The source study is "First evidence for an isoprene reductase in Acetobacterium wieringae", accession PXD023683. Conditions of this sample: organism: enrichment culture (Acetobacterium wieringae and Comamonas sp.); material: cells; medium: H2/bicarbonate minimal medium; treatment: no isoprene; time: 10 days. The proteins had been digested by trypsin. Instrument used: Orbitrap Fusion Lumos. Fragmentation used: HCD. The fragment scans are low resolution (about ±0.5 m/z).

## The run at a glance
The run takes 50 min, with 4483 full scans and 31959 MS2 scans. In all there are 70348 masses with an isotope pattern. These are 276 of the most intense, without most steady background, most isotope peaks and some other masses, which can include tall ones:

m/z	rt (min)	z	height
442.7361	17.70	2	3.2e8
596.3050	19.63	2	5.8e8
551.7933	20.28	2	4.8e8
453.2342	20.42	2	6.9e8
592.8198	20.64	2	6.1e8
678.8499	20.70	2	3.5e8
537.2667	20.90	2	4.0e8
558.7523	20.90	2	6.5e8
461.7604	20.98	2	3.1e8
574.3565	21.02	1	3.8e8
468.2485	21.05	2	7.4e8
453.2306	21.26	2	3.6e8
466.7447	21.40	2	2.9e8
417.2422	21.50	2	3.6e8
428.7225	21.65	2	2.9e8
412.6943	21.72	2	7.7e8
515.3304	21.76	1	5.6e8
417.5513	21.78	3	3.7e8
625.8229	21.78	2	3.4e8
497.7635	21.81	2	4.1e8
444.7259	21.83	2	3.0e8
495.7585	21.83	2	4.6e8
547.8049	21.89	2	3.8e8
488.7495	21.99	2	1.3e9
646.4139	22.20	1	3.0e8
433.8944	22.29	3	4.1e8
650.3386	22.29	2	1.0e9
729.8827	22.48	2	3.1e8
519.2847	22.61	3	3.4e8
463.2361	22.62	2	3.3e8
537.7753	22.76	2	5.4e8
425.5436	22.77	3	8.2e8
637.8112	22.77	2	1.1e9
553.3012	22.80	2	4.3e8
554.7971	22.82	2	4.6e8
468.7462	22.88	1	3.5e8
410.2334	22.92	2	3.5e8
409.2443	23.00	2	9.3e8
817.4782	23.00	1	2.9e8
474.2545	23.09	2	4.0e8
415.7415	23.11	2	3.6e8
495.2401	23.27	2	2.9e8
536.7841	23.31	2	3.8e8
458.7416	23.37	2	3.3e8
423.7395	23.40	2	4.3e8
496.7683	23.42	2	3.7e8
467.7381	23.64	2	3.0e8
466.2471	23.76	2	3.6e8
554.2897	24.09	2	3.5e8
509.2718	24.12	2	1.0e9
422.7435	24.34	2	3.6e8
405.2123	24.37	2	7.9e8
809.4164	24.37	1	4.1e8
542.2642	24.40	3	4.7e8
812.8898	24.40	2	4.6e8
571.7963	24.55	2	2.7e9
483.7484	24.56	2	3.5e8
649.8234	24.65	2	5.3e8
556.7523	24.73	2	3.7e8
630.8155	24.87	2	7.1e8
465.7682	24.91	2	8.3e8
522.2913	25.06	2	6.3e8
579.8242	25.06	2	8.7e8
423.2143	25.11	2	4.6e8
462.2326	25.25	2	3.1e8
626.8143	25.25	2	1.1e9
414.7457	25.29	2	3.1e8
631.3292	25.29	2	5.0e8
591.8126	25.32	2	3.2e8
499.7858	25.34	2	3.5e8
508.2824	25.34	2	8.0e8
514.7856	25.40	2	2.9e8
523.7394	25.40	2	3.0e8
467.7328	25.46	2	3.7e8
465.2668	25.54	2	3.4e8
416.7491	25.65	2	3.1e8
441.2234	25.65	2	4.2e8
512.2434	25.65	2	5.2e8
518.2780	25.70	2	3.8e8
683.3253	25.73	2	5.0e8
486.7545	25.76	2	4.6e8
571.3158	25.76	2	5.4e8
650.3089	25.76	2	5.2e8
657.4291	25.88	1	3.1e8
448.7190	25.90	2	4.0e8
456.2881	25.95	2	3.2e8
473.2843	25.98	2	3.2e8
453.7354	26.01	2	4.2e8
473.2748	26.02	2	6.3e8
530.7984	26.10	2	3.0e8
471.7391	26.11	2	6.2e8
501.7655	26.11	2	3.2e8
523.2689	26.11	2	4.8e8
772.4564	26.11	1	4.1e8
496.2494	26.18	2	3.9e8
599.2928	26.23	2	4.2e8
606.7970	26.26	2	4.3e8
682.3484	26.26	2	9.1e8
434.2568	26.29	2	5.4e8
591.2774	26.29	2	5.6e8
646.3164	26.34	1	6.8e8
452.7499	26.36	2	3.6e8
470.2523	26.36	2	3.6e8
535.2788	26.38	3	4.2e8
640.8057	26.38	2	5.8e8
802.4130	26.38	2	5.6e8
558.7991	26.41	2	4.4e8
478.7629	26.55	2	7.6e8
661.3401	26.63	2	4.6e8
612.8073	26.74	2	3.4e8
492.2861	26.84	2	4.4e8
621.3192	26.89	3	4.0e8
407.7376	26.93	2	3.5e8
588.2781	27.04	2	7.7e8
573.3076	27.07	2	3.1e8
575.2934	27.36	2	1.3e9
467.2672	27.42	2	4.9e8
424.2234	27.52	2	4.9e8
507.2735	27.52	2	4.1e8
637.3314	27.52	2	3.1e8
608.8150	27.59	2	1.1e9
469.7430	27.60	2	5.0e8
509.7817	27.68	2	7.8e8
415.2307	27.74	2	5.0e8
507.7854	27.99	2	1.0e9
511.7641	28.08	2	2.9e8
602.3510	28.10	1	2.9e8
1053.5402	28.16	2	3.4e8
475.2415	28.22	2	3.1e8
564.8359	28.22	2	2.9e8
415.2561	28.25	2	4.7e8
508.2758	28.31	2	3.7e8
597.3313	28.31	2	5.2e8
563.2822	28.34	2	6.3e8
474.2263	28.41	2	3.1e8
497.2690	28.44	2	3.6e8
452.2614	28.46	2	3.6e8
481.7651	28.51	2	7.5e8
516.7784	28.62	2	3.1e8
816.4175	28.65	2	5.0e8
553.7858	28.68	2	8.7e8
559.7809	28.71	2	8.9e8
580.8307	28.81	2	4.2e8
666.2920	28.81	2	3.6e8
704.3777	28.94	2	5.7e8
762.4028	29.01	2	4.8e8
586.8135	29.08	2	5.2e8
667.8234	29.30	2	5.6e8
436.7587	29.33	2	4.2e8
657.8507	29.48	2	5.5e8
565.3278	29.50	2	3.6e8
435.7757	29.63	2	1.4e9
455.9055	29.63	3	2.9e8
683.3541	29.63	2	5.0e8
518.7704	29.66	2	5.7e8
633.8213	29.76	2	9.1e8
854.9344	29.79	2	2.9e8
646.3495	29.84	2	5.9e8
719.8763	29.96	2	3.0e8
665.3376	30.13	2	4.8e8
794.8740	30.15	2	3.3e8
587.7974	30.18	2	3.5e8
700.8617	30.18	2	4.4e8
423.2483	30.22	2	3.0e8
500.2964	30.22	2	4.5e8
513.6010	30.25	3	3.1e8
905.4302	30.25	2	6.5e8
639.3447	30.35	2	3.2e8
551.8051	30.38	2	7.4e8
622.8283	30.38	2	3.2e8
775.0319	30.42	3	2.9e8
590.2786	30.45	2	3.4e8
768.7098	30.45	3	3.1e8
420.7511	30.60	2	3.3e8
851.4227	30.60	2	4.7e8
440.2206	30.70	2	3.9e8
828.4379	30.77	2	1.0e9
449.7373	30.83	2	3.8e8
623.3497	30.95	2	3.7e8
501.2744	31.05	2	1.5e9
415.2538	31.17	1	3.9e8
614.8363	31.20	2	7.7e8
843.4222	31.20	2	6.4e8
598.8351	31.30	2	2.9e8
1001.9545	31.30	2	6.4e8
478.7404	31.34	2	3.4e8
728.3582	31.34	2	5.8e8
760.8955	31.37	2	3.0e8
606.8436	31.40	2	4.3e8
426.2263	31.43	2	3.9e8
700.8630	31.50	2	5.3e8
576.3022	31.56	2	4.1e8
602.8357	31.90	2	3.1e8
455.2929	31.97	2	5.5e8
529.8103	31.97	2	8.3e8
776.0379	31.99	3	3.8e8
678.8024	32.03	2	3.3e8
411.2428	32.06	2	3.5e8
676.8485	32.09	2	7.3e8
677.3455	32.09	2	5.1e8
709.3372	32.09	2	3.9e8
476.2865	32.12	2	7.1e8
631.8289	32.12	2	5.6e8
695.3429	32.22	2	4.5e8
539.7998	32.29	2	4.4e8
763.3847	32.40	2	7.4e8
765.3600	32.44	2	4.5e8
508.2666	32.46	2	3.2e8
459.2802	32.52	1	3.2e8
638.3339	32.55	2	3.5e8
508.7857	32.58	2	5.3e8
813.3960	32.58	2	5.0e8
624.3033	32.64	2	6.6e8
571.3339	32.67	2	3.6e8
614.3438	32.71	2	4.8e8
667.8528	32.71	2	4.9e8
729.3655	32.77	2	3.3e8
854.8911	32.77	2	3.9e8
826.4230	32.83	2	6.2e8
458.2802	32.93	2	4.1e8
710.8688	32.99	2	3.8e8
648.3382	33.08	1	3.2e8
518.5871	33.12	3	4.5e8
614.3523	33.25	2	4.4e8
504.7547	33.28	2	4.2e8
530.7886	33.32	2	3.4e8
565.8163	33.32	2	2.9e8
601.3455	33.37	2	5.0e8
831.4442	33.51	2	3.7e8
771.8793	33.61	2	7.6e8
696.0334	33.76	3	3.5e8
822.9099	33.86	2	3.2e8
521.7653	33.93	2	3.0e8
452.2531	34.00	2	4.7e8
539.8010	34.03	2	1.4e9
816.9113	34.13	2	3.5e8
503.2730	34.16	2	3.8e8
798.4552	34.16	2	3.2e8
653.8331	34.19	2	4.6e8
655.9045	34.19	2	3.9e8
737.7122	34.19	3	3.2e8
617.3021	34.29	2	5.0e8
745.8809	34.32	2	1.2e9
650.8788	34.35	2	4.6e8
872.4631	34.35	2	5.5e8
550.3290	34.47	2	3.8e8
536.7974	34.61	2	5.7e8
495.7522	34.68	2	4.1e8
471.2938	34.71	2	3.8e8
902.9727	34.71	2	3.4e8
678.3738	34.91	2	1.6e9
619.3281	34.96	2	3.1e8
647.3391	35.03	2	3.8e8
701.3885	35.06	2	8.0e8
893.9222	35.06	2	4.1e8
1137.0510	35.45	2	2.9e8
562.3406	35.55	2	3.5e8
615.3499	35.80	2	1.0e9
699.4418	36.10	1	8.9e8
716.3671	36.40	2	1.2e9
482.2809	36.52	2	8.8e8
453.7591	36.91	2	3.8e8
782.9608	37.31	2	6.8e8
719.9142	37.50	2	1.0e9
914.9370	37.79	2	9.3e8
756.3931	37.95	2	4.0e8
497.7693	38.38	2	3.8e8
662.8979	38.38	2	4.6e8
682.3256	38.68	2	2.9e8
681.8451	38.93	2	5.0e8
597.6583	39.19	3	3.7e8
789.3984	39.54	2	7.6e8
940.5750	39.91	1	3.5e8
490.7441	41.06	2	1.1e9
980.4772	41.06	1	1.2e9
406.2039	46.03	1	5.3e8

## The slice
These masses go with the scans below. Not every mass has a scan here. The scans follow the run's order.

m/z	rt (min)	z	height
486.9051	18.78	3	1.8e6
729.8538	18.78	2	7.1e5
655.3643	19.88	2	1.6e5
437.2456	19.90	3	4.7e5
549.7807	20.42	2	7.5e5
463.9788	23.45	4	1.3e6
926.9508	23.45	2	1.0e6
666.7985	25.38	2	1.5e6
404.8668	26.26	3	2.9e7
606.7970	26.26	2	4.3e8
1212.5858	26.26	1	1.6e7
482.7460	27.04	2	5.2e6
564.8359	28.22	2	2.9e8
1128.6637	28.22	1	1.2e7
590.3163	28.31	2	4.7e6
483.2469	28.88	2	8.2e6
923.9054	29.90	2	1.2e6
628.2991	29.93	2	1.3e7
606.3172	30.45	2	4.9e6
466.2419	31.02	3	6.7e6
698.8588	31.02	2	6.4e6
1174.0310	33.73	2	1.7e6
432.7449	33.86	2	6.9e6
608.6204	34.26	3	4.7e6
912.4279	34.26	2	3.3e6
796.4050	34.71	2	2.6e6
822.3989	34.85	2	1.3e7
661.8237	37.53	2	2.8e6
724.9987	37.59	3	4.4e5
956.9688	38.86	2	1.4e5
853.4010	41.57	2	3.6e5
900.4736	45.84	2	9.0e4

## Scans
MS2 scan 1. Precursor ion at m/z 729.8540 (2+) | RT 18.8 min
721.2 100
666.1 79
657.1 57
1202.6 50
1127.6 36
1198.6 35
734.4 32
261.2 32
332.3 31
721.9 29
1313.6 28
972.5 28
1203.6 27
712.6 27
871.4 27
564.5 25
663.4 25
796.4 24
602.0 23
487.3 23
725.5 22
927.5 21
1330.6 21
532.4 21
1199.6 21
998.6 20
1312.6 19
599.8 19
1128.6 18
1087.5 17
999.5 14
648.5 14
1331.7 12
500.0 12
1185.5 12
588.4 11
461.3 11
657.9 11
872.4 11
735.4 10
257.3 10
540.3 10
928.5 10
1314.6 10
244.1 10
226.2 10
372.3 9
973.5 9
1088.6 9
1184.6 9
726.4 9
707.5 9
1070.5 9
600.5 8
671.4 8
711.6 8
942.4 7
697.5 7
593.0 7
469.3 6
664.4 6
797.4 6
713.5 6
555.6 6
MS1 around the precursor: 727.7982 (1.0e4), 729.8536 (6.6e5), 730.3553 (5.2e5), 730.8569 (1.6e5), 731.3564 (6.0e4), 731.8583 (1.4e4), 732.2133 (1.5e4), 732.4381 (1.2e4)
Best hit: KKDDTHAMAEANK
Conf.: 0.99
Ion assignments: 261.2: y2+, 332.3: y3+, 461.3: y4+, 532.4: y5+, 663.4: y6+, 734.4: y7+, 871.4: y8+, 972.5: y9+, 1087.5: y10+, 1202.6: y11+, 602.0: y11++, 1330.6: y12+, 666.1: y12++, 257.3: b2+, 372.3: b3+, 487.3: b4+, 588.4: b5+, 725.5: b6+, 796.4: b7+, 927.5: b8+, 998.6: b9+, 500.0: b9++, 1127.6: b10+, 564.5: b10++, 1198.6: b11+, 599.8: b11++, 1312.6: b12+, 244.1: y2-NH3+, 1070.5: y10-NH3+, 1185.5: y11-NH3+, 593.0: y11-H2O++, 1313.6: y12-NH3+, 469.3: b4-H2O+, 697.5: a6+, 657.1: b12++ or y12-H2O++, 721.2: precursor-H2O++, 664.4: y6+ iso1, 726.4: b6+ iso1, 735.4: y7+ iso1, 797.4: b7+ iso1, 872.4: y8+ iso1, 928.5: b8+ iso1, 973.5: y9+ iso1, 999.5: b9+ iso1, 1088.6: y10+ iso1, 1128.6: b10+ iso1, 1199.6: b11+ iso1, 1203.6: y11+ iso1, 1314.6: y12-NH3+ iso1, 1331.7: y12+ iso1

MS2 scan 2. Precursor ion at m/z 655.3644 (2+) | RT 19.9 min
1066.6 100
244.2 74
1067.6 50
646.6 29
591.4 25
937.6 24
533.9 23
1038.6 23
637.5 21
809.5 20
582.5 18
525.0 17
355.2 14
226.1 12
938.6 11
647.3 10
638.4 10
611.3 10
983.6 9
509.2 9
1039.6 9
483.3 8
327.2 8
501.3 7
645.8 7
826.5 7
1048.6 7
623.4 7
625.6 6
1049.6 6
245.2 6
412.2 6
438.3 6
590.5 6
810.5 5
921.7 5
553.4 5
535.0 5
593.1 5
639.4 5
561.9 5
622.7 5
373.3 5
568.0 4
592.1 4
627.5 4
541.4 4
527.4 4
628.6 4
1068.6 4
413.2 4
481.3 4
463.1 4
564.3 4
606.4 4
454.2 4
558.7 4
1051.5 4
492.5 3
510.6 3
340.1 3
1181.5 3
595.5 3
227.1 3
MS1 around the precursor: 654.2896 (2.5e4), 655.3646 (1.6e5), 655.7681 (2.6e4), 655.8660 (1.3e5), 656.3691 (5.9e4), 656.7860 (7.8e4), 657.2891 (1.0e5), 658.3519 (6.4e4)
Best hit: VARPQAGEKEPK
Conf.: 0.90
Ion assignments: 244.2: y2+, 373.3: y3+, 501.3: y4+, 983.6: y9+, 492.5: y9++, 327.2: b3+, 623.4: b6+, 809.5: b8+, 937.6: b9+, 1066.6: b10+, 533.9: b10++, 582.5: b11++, 226.1: y2-H2O+, 355.2: y3-H2O+, 606.4: b6-NH3+, 1048.6: b10-H2O+, 1038.6: a10+, 646.6: precursor-H2O++, 810.5: b8+ iso1, 938.6: b9+ iso1, 1067.6: b10+ iso1

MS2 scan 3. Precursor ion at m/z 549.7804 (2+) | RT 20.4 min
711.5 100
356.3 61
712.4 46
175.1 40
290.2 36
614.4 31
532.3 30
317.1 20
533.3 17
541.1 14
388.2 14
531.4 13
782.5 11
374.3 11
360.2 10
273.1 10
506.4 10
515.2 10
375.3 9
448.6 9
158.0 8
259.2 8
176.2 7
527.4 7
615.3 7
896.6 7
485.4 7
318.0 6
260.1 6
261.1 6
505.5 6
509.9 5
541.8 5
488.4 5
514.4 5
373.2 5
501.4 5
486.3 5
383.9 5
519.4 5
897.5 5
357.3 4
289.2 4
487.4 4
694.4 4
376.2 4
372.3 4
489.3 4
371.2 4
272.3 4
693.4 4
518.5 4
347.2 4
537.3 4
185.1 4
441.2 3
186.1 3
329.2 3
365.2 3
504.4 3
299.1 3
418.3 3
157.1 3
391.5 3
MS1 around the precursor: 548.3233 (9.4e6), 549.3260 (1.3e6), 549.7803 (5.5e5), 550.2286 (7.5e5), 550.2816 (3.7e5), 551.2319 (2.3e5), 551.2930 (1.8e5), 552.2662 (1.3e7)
Best hit: SDNAPPVKDR
Conf.: 0.99
Ion assignments: 290.2: y2+, 418.3: y3+, 614.4: y5+, 711.5: y6+, 356.3: y6++, 782.5: y7+, 896.6: y8+, 506.4: y9++, 317.1: b3+, 388.2: b4+, 273.1: y2-NH3+, 693.4: y6-H2O+, 694.4: y6-NH3+, 185.1: b2-H2O+, 299.1: b3-H2O+, 371.2: b4-NH3+, 289.2: a3+, 360.2: a4+, 175.1: y1+ or a2+, 541.1: precursor-H2O++, 615.3: y5+ iso1, 712.4: y6+ iso1, 897.5: y8+ iso1

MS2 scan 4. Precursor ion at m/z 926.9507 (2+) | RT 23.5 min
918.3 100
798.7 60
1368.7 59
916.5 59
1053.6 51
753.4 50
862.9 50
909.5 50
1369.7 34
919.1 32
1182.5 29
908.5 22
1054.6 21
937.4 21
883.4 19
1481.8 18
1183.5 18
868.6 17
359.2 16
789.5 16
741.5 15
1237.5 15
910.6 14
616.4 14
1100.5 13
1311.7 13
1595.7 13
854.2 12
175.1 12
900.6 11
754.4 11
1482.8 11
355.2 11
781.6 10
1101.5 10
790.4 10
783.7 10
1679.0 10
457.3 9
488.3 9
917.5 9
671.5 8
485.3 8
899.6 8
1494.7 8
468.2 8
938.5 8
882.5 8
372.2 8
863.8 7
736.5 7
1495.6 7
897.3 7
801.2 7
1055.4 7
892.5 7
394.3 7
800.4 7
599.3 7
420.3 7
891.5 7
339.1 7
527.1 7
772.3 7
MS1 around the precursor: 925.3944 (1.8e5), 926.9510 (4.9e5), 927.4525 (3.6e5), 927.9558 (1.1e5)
Best hit: KENLGEEHYHQEALR
Conf.: 0.99
Ion assignments: 175.1: y1+, 359.2: y3+, 488.3: y4+, 616.4: y5+, 753.4: y6+, 916.5: y7+, 1053.6: y8+, 527.1: y8++, 1182.5: y9+, 1311.7: y10+, 1368.7: y11+, 1481.8: y12+, 741.5: y12++, 1595.7: y13+, 798.7: y13++, 862.9: y14++, 372.2: b3+, 485.3: b4+, 671.5: b6+, 800.4: b7+, 937.4: b8+, 1100.5: b9+, 1237.5: b10+, 1494.7: b12+, 1679.0: b14+, 599.3: y5-NH3+, 736.5: y6-NH3+, 899.6: y7-NH3+, 789.5: y13-H2O++, 854.2: y14-H2O++, 355.2: b3-NH3+, 468.2: b4-NH3+, 457.3: a4+, 772.3: a7+, 918.3: precursor-H2O++, 754.4: y6+ iso1, 917.5: y7+ iso1, 938.5: b8+ iso1, 1054.6: y8+ iso1, 1101.5: b9+ iso1, 1183.5: y9+ iso1, 1369.7: y11+ iso1, 1482.8: y12+ iso1, 1495.6: b12+ iso1

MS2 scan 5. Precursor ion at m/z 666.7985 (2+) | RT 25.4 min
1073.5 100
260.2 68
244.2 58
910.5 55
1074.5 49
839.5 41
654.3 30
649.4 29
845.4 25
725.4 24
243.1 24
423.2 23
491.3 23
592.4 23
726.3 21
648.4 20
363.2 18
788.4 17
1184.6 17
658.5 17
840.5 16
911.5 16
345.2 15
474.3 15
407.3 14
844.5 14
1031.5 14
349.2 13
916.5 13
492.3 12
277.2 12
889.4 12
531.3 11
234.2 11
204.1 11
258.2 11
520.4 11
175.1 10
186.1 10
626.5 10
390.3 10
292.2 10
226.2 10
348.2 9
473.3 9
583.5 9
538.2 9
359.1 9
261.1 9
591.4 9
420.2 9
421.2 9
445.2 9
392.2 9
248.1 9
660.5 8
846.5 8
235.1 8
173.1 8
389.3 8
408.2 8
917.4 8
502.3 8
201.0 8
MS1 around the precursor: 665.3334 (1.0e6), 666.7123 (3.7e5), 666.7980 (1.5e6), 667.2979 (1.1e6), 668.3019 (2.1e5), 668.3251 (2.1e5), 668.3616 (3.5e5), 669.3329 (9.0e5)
Best hit: MQYANAYQESK
Conf.: 0.99
Ion assignments: 234.2: y2+, 363.2: y3+, 491.3: y4+, 654.3: y5+, 725.4: y6+, 839.5: y7+, 420.2: y7++, 910.5: y8+, 1073.5: y9+, 260.2: b2+, 423.2: b3+, 345.2: y3-H2O+, 473.3: y4-H2O+, 1184.6: y10-NH3+, 243.1: b2-NH3+, 840.5: y7+ iso1, 911.5: y8+ iso1, 1074.5: y9+ iso1

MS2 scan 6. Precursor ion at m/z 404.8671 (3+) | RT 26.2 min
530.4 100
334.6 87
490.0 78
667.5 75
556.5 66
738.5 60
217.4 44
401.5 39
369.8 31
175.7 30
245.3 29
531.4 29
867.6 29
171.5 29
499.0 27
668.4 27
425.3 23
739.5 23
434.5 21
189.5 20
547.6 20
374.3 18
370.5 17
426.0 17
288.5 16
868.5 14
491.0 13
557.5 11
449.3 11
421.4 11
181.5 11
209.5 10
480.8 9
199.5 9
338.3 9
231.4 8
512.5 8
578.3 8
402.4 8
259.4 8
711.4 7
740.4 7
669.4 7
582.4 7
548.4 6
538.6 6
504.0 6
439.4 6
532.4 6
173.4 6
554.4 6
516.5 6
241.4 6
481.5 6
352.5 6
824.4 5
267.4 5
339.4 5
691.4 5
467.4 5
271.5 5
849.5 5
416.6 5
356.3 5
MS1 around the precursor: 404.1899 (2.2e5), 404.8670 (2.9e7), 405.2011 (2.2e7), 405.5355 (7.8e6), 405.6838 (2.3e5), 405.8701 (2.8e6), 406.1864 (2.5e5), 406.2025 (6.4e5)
Best hit: TDEEAHELLR
Conf.: 0.99
Ion assignments: 401.5: y3+, 530.4: y4+, 667.5: y5+, 334.6: y5++, 738.5: y6+, 369.8: y6++, 867.6: y7+, 434.5: y7++, 499.0: y8++, 556.5: y9++, 512.5: y4-H2O+, 425.3: y7-H2O++, 490.0: y8-H2O++, 547.6: y9-H2O++, 402.4: y3+ iso1, 531.4: y4+ iso1, 668.4: y5+ iso1, 739.5: y6+ iso1, 868.5: y7+ iso1

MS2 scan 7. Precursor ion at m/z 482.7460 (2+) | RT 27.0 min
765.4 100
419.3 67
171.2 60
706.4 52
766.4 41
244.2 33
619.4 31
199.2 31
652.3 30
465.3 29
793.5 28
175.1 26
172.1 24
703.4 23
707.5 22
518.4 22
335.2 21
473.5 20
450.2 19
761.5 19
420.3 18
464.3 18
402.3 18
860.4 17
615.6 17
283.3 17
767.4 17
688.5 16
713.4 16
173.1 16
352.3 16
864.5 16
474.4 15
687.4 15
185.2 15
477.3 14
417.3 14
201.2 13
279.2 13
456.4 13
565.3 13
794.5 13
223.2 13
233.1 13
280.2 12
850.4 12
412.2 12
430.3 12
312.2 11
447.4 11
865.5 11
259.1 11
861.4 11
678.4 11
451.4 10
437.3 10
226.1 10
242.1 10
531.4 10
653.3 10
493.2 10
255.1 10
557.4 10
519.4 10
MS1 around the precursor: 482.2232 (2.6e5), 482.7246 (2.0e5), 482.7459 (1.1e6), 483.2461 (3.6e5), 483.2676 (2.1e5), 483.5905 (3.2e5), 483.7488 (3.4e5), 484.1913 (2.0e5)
Best hit: NGSSTVPFR
Conf.: 0.98
Ion assignments: 175.1: y1+, 419.3: y3+, 518.4: y4+, 619.4: y5+, 706.4: y6+, 793.5: y7+, 850.4: y8+, 172.1: b2+, 259.1: b3+, 402.3: y3-NH3+, 688.5: y6-H2O+, 242.1: b3-NH3+, 420.3: y3+ iso1, 519.4: y4+ iso1, 707.5: y6+ iso1, 794.5: y7+ iso1

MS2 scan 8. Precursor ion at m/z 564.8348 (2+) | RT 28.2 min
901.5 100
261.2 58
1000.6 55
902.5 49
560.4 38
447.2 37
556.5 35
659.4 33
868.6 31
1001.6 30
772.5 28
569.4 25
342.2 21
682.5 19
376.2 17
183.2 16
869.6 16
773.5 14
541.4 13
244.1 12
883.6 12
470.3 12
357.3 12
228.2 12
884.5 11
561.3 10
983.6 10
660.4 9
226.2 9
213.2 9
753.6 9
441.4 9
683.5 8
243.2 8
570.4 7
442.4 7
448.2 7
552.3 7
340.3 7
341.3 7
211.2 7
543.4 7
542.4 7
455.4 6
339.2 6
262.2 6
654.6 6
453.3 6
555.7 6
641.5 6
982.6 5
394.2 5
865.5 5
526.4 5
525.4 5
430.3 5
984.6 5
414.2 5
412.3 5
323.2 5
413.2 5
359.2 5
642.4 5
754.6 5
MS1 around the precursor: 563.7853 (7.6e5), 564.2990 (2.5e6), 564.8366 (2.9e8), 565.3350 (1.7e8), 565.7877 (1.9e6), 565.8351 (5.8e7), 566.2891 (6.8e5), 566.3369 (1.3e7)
Best hit: KVELVIADNK
Conf.: 0.99
Ion assignments: 261.2: y2+, 376.2: y3+, 447.2: y4+, 560.4: y5+, 659.4: y6+, 772.5: y7+, 901.5: y8+, 1000.6: y9+, 228.2: b2+, 357.3: b3+, 470.3: b4+, 569.4: b5+, 682.5: b6+, 753.6: b7+, 868.6: b8+, 243.2: y2-H2O+, 244.1: y2-NH3+, 359.2: y3-NH3+, 430.3: y4-NH3+, 543.4: y5-NH3+, 641.5: y6-H2O+, 883.6: y8-H2O+, 983.6: y9-NH3+, 211.2: b2-NH3+, 339.2: b3-H2O+, 340.3: b3-NH3+, 453.3: b4-NH3+, 552.3: b5-NH3+, 541.4: a5+, 654.6: a6+, 448.2: y4+ iso1, 561.3: y5+ iso1, 570.4: b5+ iso1, 660.4: y6+ iso1, 683.5: b6+ iso1, 773.5: y7+ iso1, 869.6: b8+ iso1, 902.5: y8+ iso1, 984.6: y9-NH3+ iso1, 1001.6: y9+ iso1

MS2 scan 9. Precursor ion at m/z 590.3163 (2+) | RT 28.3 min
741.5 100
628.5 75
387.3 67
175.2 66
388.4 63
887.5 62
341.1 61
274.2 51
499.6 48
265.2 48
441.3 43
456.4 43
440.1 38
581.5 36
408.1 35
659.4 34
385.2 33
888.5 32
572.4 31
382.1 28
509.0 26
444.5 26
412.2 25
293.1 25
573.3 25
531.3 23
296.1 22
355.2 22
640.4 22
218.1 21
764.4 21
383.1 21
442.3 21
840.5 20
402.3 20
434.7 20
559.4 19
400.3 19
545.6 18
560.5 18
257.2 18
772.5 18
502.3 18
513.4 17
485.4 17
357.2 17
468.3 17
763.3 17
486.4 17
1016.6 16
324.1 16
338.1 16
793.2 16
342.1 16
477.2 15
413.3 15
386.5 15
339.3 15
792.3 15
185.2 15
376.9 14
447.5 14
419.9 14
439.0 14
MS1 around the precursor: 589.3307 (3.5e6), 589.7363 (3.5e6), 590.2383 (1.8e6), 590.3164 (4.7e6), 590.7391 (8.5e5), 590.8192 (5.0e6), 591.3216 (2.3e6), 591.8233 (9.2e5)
Best hit: YEDLKEALAK
Conf.: 0.99
Ion assignments: 218.1: y2+, 402.3: y4+, 531.3: y5+, 659.4: y6+, 772.5: y7+, 887.5: y8+, 444.5: y8++, 1016.6: y9+, 293.1: b2+, 408.1: b3+, 265.2: a2+, 581.5: precursor-H2O++, 888.5: y8+ iso1

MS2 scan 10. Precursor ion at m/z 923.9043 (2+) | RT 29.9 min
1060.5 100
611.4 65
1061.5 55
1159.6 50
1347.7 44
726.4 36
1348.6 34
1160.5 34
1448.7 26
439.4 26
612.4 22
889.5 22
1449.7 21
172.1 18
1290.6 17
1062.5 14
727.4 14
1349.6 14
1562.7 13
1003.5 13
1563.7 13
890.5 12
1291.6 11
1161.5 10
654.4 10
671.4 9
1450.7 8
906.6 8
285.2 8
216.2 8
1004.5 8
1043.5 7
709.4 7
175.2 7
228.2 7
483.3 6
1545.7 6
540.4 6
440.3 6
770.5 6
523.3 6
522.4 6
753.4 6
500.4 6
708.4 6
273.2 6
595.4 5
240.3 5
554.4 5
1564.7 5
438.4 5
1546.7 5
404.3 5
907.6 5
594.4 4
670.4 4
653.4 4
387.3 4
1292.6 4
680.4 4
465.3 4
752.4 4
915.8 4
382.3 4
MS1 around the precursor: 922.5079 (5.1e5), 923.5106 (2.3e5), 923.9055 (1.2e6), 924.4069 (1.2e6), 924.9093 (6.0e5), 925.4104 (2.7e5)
Best hit: GNLNTGMVGNYN(deam)GDYTR
Conf.: 0.95
Ion assignments: 175.2: y1+, 439.4: y3+, 554.4: y4+, 611.4: y5+, 726.4: y6+, 889.5: y7+, 1003.5: y8+, 1060.5: y9+, 1159.6: y10+, 1290.6: y11+, 1347.7: y12+, 1448.7: y13+, 1562.7: y14+, 172.1: b2+, 285.2: b3+, 500.4: b5+, 594.4: y5-NH3+, 708.4: y6-H2O+, 709.4: y6-NH3+, 1043.5: y9-NH3+, 1545.7: y14-NH3+, 382.3: b4-NH3+, 483.3: b5-NH3+, 540.4: b6-NH3+, 670.4: b7-H2O+, 671.4: b7-NH3+, 770.5: b8-NH3+, 440.3: y3+ iso1, 612.4: y5+ iso1, 727.4: y6+ iso1, 890.5: y7+ iso1, 1004.5: y8+ iso1, 1061.5: y9+ iso1, 1160.5: y10+ iso1, 1291.6: y11+ iso1, 1348.6: y12+ iso1, 1449.7: y13+ iso1, 1546.7: y14-NH3+ iso1, 1563.7: y14+ iso1

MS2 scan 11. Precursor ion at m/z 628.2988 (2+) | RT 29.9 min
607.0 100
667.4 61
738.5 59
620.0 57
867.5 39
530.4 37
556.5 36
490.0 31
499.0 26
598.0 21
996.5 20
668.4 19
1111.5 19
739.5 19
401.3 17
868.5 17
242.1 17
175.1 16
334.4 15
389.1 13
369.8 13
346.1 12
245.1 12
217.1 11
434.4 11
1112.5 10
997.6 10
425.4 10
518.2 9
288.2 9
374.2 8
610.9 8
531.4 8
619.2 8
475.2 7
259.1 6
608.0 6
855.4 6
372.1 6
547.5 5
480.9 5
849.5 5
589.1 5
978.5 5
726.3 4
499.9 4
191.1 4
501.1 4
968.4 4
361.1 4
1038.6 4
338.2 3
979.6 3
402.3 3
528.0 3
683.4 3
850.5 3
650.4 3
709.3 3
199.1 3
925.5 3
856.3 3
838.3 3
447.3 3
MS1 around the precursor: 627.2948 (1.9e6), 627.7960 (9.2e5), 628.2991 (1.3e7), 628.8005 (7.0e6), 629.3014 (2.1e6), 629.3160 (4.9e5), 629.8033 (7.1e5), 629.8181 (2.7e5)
Against scan 6, this peptide measures about 43.00 Da heavier. The peaks in common include scan 6's y5+, y5++, y6+, y6++, y7+, y7++, y8++ and y9++.
Best hit: (carb)-TDEEAHELLR
Conf.: 0.85
Other contenders: something unlisted (0.15)
Ion assignments: 175.1: y1+, 288.2: y2+, 401.3: y3+, 530.4: y4+, 667.4: y5+, 334.4: y5++, 738.5: y6+, 369.8: y6++, 867.5: y7+, 434.4: y7++, 996.5: y8+, 499.0: y8++, 1111.5: y9+, 556.5: y9++, 389.1: b3+, 518.2: b4+, 726.3: b6+, 855.4: b7+, 968.4: b8+, 650.4: y5-NH3+, 849.5: y7-H2O+, 425.4: y7-H2O++, 978.5: y8-H2O+, 490.0: y8-H2O++, 242.1: b2-H2O+, 372.1: b3-NH3+, 361.1: a3+, 402.3: y3+ iso1, 531.4: y4+ iso1, 668.4: y5+ iso1, 739.5: y6+ iso1, 856.3: b7+ iso1, 868.5: y7+ iso1, 997.6: y8+ iso1, 1112.5: y9+ iso1

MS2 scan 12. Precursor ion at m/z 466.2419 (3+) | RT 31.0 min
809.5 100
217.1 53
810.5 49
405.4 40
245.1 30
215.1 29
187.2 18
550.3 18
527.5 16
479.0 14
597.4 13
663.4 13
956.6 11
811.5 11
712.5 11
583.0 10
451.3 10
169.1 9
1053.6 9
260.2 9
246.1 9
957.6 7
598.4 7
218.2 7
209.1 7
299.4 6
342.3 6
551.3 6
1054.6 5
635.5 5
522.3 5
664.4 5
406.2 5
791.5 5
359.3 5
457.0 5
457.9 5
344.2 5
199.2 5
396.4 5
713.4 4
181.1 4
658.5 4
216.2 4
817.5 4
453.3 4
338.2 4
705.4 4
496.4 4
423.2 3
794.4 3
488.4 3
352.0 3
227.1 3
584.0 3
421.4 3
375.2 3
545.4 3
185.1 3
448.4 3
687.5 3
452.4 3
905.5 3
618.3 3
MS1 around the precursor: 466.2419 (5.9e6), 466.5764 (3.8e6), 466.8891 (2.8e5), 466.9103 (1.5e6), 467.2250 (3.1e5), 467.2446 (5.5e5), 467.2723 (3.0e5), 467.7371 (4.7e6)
Best hit: VDEPFPDTHVLK
Conf.: 0.99
Ion assignments: 260.2: y2+, 359.3: y3+, 496.4: y4+, 597.4: y5+, 712.5: y6+, 809.5: y7+, 405.4: y7++, 956.6: y8+, 479.0: y8++, 1053.6: y9+, 527.5: y9++, 215.1: b2+, 344.2: b3+, 451.3: b8++, 342.3: y3-NH3+, 791.5: y7-H2O+, 583.0: y10-H2O++, 423.2: b4-H2O+, 187.2: a2+, 713.4: y6+ iso1, 810.5: y7+ iso1, 957.6: y8+ iso1, 1054.6: y9+ iso1

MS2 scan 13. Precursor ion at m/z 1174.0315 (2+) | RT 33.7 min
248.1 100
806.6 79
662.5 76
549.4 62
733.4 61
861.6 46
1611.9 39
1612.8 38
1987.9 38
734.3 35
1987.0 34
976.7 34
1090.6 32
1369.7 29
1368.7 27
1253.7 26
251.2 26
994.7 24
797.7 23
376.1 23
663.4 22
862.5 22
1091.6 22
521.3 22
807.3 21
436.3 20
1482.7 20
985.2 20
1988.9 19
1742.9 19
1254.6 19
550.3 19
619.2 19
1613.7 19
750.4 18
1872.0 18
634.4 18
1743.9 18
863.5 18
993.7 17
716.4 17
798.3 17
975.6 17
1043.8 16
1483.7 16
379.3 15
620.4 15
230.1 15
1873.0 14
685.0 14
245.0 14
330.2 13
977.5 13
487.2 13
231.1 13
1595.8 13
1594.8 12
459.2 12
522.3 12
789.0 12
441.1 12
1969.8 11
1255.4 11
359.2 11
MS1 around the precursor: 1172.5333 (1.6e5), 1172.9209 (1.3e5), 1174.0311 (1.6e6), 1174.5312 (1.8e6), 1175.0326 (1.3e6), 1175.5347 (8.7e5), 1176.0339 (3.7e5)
Best hit: LHQGLIAQNDYDNEMEDITQ
Conf.: 0.99
Ion assignments: 248.1: y2+, 251.2: b2+, 379.3: b3+, 436.3: b4+, 549.4: b5+, 662.5: b6+, 733.4: b7+, 861.6: b8+, 975.6: b9+, 1090.6: b10+, 1253.7: b11+, 1368.7: b12+, 685.0: b12++, 1482.7: b13+, 1611.9: b14+, 806.6: b14++, 1742.9: b15+, 1987.0: b17+, 230.1: y2-H2O+, 459.2: y4-NH3+, 716.4: b7-NH3+, 1594.8: b14-NH3+, 1969.8: b17-NH3+, 521.3: a5+, 634.4: a6+, 550.3: b5+ iso1, 663.4: b6+ iso1, 734.3: b7+ iso1, 862.5: b8+ iso1, 1091.6: b10+ iso1, 1254.6: b11+ iso1, 1369.7: b12+ iso1, 1483.7: b13+ iso1, 1595.8: b14-NH3+ iso1, 1612.8: b14+ iso1, 1743.9: b15+ iso1, 1987.9: b17+ iso1

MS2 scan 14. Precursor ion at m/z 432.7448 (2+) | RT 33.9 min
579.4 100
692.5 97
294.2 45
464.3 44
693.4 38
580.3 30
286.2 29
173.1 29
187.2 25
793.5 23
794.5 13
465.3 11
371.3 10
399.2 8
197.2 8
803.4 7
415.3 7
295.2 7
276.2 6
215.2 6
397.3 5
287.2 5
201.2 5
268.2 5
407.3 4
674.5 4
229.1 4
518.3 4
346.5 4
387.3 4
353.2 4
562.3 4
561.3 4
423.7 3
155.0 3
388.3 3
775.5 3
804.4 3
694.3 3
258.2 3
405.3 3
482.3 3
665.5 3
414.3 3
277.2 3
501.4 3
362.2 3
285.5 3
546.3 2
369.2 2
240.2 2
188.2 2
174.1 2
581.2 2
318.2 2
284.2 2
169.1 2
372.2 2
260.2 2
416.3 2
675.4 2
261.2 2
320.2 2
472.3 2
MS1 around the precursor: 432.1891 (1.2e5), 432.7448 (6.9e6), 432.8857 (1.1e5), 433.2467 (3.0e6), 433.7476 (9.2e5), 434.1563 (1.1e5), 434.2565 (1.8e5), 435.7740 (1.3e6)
Best hit: ATIDGLFK
Conf.: 0.99
Ion assignments: 294.2: y2+, 407.3: y3+, 464.3: y4+, 579.4: y5+, 692.5: y6+, 793.5: y7+, 173.1: b2+, 286.2: b3+, 276.2: y2-H2O+, 561.3: y5-H2O+, 562.3: y5-NH3+, 674.5: y6-H2O+, 775.5: y7-H2O+, 155.0: b2-H2O+, 268.2: b3-H2O+, 258.2: a3+, 465.3: y4+ iso1, 580.3: y5+ iso1, 693.4: y6+ iso1, 794.5: y7+ iso1

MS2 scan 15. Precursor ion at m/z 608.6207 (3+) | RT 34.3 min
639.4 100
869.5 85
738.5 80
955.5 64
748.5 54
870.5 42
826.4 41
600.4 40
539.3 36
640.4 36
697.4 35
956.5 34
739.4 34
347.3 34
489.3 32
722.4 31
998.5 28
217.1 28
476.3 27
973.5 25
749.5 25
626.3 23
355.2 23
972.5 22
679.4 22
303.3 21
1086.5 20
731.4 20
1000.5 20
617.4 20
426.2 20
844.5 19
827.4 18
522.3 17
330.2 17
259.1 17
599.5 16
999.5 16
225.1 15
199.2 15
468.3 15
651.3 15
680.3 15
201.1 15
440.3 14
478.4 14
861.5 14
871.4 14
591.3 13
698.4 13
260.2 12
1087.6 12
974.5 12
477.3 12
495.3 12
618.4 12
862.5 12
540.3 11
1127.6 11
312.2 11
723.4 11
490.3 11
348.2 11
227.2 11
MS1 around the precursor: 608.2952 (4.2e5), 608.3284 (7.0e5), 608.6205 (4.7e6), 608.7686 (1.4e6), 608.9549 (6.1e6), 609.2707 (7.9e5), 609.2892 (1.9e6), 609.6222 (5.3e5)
Best hit: SHSNLSAEEMVYESLK
Conf.: 0.99
Ion assignments: 347.3: y3+, 476.3: y4+, 639.4: y5+, 738.5: y6+, 869.5: y7+, 998.5: y8+, 1127.6: y9+, 225.1: b2+, 312.2: b3+, 426.2: b4+, 539.3: b5+, 626.3: b6+, 697.4: b7+, 826.4: b8+, 955.5: b9+, 478.4: b9++, 1086.5: b10+, 522.3: b5-NH3+, 679.4: b7-H2O+, 540.3: b5+ iso1, 640.4: y5+ iso1, 698.4: b7+ iso1, 827.4: b8+ iso1, 870.5: y7+ iso1, 956.5: b9+ iso1, 999.5: y8+ iso1, 1087.6: b10+ iso1

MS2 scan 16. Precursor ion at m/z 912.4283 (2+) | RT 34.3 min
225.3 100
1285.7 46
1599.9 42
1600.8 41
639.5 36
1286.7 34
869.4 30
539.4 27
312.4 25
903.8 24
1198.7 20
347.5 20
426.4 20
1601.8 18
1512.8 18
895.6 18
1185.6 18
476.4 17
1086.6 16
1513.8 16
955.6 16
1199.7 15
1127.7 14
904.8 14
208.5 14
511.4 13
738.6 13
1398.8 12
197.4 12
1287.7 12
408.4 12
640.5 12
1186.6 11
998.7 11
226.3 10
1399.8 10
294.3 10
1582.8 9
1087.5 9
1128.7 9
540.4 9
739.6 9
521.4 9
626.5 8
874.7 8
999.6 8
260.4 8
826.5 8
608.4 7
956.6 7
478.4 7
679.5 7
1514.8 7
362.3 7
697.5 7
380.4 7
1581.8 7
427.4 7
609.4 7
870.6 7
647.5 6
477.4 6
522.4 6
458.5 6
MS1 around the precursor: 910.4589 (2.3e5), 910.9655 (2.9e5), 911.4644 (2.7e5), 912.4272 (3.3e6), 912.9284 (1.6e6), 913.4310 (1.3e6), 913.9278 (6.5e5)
The same neutral mass as scan 15, at another charge and at about the same time. Shared peaks include that scan's b10+, y3+, y4+, y5+, y6+, y7+, y8+ and y9+.
Best hit: SHSNLSAEEMVYESLK
Conf.: 0.99
Ion assignments: 260.4: y2+, 347.5: y3+, 476.4: y4+, 639.5: y5+, 738.6: y6+, 869.4: y7+, 998.7: y8+, 1127.7: y9+, 1198.7: y10+, 1285.7: y11+, 1398.8: y12+, 1512.8: y13+, 1599.9: y14+, 225.3: b2+, 312.4: b3+, 426.4: b4+, 539.4: b5+, 626.5: b6+, 697.5: b7+, 826.5: b8+, 955.6: b9+, 478.4: b9++, 1086.6: b10+, 1185.6: b11+, 458.5: y4-H2O+, 1581.8: y14-H2O+, 1582.8: y14-NH3+, 294.3: b3-H2O+, 408.4: b4-H2O+, 521.4: b5-H2O+, 608.4: b6-H2O+, 679.5: b7-H2O+, 511.4: a5+, 903.8: precursor-H2O++, 427.4: b4+ iso1, 477.4: y4+ iso1, 540.4: b5+ iso1, 640.5: y5+ iso1, 870.6: y7+ iso1, 956.6: b9+ iso1, 999.6: y8+ iso1, 1087.5: b10+ iso1, 1128.7: y9+ iso1, 1186.6: b11+ iso1, 1199.7: y10+ iso1, 1286.7: y11+ iso1, 1399.8: y12+ iso1, 1513.8: y13+ iso1, 1600.8: y14+ iso1

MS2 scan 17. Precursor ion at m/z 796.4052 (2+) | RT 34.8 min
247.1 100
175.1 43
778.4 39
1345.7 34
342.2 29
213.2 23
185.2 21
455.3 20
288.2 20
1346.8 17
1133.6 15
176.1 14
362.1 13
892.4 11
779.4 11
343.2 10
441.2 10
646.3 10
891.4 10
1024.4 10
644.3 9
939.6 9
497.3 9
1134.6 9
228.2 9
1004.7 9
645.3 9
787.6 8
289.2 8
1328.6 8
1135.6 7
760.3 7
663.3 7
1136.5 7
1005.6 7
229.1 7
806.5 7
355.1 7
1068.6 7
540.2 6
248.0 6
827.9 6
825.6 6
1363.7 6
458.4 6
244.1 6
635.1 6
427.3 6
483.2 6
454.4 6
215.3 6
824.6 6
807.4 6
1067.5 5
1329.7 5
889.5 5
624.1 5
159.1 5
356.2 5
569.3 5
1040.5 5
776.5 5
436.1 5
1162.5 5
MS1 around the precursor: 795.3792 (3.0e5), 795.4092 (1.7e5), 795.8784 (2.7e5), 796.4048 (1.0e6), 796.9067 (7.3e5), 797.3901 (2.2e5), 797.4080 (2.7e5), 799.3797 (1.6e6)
Best hit: IVEILKQDQYDPM
Conf.: 0.99
Ion assignments: 247.1: y2+, 362.1: y3+, 1024.4: y8+, 569.3: y9++, 213.2: b2+, 342.2: b3+, 455.3: b4+, 824.6: b7+, 939.6: b8+, 1067.5: b9+, 1345.7: b11+, 806.5: b7-H2O+, 1328.6: b11-NH3+, 185.2: a2+, 427.3: a4+, 1329.7: b11-NH3+ iso1, 1346.8: b11+ iso1

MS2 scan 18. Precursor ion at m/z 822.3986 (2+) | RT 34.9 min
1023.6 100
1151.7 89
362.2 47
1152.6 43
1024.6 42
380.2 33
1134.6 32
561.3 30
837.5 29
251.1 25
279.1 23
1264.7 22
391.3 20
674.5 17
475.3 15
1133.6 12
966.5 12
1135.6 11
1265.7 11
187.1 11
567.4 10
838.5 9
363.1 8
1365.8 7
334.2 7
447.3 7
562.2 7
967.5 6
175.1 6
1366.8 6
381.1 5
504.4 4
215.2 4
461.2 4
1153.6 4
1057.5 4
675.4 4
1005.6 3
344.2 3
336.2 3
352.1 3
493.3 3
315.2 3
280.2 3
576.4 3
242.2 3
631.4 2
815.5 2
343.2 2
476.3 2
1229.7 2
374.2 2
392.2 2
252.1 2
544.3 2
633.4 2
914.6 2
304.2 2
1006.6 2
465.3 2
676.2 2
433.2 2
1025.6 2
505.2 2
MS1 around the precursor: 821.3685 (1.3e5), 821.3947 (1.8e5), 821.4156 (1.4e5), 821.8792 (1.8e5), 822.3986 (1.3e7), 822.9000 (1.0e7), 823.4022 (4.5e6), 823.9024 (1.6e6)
Best hit: DYTIQGEYLGISER
Conf.: 0.99
Ion assignments: 175.1: y1+, 304.2: y2+, 391.3: y3+, 504.4: y4+, 561.3: y5+, 674.5: y6+, 837.5: y7+, 966.5: y8+, 1023.6: y9+, 1151.7: y10+, 576.4: y10++, 1264.7: y11+, 1365.8: y12+, 279.1: b2+, 380.2: b3+, 493.3: b4+, 374.2: y3-NH3+, 544.3: y5-NH3+, 1005.6: y9-H2O+, 1133.6: y10-H2O+, 1134.6: y10-NH3+, 567.4: y10-H2O++, 362.2: b3-H2O+, 475.3: b4-H2O+, 251.1: a2+, 352.1: a3+, 465.3: a4+, 363.1: b3-H2O+ iso1, 381.1: b3+ iso1, 392.2: y3+ iso1, 505.2: y4+ iso1, 562.2: y5+ iso1, 675.4: y6+ iso1, 838.5: y7+ iso1, 967.5: y8+ iso1, 1024.6: y9+ iso1, 1135.6: y10-NH3+ iso1, 1152.6: y10+ iso1, 1265.7: y11+ iso1, 1366.8: y12+ iso1

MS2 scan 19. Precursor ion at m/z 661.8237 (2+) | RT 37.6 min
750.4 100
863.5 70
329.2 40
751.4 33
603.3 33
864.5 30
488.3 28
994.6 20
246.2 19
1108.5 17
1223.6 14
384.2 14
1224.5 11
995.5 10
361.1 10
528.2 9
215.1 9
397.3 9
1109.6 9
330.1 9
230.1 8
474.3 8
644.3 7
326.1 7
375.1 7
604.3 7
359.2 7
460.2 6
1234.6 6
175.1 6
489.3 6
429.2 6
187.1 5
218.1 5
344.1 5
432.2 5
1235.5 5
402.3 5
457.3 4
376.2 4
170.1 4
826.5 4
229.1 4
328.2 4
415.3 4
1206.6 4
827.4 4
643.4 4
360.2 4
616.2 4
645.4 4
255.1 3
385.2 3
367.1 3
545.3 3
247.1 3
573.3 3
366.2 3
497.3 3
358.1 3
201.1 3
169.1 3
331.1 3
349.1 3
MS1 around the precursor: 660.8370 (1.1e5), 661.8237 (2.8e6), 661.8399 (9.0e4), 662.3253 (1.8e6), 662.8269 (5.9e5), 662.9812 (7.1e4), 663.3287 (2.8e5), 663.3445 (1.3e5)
Best hit: VDNMLFDIEAR
Conf.: 0.99
Ion assignments: 175.1: y1+, 246.2: y2+, 375.1: y3+, 488.3: y4+, 603.3: y5+, 750.4: y6+, 863.5: y7+, 994.6: y8+, 1108.5: y9+, 1223.6: y10+, 215.1: b2+, 329.2: b3+, 460.2: b4+, 573.3: b5+, 229.1: y2-NH3+, 358.1: y3-NH3+, 1206.6: y10-NH3+, 187.1: a2+, 432.2: a4+, 545.3: a5+, 489.3: y4+ iso1, 604.3: y5+ iso1, 751.4: y6+ iso1, 864.5: y7+ iso1, 995.5: y8+ iso1, 1109.6: y9+ iso1, 1224.5: y10+ iso1

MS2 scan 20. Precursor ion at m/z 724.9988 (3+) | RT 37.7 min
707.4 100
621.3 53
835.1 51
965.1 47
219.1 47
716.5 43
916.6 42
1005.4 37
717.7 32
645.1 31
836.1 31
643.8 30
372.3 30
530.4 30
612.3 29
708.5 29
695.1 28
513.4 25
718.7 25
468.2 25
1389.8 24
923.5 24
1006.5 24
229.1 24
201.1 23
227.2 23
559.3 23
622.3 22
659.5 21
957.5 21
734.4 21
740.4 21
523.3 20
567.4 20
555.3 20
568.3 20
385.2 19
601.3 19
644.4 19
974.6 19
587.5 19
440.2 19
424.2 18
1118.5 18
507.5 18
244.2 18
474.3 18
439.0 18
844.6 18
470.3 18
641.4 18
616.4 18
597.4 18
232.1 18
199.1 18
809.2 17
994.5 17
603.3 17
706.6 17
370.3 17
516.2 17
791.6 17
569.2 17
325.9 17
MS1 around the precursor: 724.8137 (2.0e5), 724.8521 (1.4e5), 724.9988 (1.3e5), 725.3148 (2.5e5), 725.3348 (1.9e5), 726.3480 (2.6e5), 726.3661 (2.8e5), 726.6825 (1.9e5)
Best hit: DEPYSFFLDSGRDPDSLGR
Conf.: 0.99
Ion assignments: 232.1: y2+, 530.4: y10++, 791.6: y14++, 835.1: y15++, 916.6: y16++, 965.1: y17++, 601.3: b10++, 644.4: y6+ or y12++

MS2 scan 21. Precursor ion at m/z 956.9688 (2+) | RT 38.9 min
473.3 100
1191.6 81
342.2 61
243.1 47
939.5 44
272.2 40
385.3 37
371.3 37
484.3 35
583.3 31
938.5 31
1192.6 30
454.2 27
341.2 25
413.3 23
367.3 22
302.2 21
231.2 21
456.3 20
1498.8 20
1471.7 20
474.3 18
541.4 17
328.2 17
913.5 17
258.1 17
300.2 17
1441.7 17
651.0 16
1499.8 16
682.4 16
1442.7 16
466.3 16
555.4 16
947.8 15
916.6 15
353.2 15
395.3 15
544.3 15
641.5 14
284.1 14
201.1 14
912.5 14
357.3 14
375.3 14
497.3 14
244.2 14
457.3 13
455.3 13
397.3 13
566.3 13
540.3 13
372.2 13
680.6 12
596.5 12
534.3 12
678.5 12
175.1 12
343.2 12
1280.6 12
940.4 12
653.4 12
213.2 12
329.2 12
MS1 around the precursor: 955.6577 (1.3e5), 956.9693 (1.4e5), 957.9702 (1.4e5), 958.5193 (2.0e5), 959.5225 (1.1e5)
Best hit: TEALGSYPSDTINEIFR
Conf.: 0.90
Ion assignments: 175.1: y1+, 678.5: y5+, 1191.6: y10+, 596.5: y10++, 1441.7: y12+, 1498.8: y13+, 231.2: b2+, 302.2: b3+, 213.2: b2-H2O+, 284.1: b3-H2O+, 397.3: b4-H2O+, 454.2: b5-H2O+, 541.4: b6-H2O+, 947.8: precursor-H2O++, 1192.6: y10+ iso1, 1442.7: y12+ iso1, 1499.8: y13+ iso1

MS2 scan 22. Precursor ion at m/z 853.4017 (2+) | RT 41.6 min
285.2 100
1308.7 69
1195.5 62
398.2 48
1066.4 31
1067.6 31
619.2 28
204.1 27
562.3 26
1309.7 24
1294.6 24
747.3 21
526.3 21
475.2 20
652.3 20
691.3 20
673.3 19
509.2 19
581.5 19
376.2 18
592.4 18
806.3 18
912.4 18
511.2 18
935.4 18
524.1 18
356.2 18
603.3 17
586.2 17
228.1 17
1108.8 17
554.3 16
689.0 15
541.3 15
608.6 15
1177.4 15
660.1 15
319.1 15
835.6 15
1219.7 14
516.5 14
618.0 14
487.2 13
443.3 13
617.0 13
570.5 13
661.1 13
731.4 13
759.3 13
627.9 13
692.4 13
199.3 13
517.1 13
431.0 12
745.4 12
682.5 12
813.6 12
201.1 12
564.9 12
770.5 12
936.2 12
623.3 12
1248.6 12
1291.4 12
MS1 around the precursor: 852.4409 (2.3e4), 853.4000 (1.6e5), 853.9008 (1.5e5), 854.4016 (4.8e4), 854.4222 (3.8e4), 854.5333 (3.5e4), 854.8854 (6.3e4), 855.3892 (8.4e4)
Best hit: (carb)-AIGILEMEDESGVDGK
Conf.: 0.90
Ion assignments: 204.1: y2+, 319.1: y3+, 475.2: y5+, 562.3: y6+, 691.3: y7+, 806.3: y8+, 935.4: y9+, 1066.4: y10+, 1195.5: y11+, 1308.7: y12+, 228.1: b2+, 285.2: b3+, 398.2: b4+, 511.2: b5+, 673.3: y7-H2O+, 1177.4: y11-H2O+, 936.2: y9+ iso1, 1309.7: y12+ iso1

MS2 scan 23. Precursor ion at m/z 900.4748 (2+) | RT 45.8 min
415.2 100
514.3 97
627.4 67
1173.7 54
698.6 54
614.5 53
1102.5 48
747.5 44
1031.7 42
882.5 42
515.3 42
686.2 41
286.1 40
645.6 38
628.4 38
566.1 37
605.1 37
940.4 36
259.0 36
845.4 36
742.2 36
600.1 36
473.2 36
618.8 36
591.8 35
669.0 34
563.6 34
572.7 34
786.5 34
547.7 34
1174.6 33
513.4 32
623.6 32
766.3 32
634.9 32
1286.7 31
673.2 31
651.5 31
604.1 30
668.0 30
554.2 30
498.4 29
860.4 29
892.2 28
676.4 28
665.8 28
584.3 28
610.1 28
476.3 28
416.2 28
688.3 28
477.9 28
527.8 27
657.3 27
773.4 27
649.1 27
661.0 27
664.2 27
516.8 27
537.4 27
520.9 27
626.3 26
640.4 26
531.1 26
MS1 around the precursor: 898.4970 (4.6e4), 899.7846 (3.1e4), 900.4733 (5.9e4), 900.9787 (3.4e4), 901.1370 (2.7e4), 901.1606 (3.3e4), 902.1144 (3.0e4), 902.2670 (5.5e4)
Best hit: (carb)-IEEVLAANGIASLEEAK
Conf.: 0.90
Ion assignments: 476.3: y4+, 676.4: y6+, 747.5: y7+, 860.4: y8+, 1031.7: y10+, 1102.5: y11+, 1173.7: y12+, 1286.7: y13+, 286.1: b2+, 415.2: b3+, 514.3: b4+, 627.4: b5+, 698.6: b6+, 940.4: b9+, 416.2: b3+ iso1, 515.3: b4+ iso1, 1174.6: y12+ iso1

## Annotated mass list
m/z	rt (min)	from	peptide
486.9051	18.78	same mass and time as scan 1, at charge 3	KKDDTHAMAEANK
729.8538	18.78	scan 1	KKDDTHAMAEANK
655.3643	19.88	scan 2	VARPQAGEKEPK
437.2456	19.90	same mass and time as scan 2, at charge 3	VARPQAGEKEPK
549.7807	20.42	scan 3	SDNAPPVKDR
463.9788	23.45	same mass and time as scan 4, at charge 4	KENLGEEHYHQEALR
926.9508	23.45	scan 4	KENLGEEHYHQEALR
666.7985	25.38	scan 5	MQYANAYQESK
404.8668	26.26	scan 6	TDEEAHELLR
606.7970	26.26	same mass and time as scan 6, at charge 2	TDEEAHELLR
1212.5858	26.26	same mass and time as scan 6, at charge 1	TDEEAHELLR
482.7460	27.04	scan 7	NGSSTVPFR
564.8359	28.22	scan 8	KVELVIADNK
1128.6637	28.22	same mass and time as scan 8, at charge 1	KVELVIADNK
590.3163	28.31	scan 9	YEDLKEALAK
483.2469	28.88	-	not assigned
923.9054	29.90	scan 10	GNLNTGMVGNYN(deam)GDYTR
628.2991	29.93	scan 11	(carb)-TDEEAHELLR
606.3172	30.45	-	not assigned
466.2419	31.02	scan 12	VDEPFPDTHVLK
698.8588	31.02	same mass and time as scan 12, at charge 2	VDEPFPDTHVLK
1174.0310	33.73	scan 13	LHQGLIAQNDYDNEMEDITQ
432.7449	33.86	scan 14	ATIDGLFK
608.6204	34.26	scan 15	SHSNLSAEEMVYESLK
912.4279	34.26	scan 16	SHSNLSAEEMVYESLK
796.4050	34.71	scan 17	IVEILKQDQYDPM
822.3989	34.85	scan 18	DYTIQGEYLGISER
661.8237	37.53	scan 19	VDNMLFDIEAR
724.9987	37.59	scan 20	DEPYSFFLDSGRDPDSLGR
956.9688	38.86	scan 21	TEALGSYPSDTINEIFR
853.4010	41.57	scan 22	(carb)-AIGILEMEDESGVDGK
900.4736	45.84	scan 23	(carb)-IEEVLAANGIASLEEAK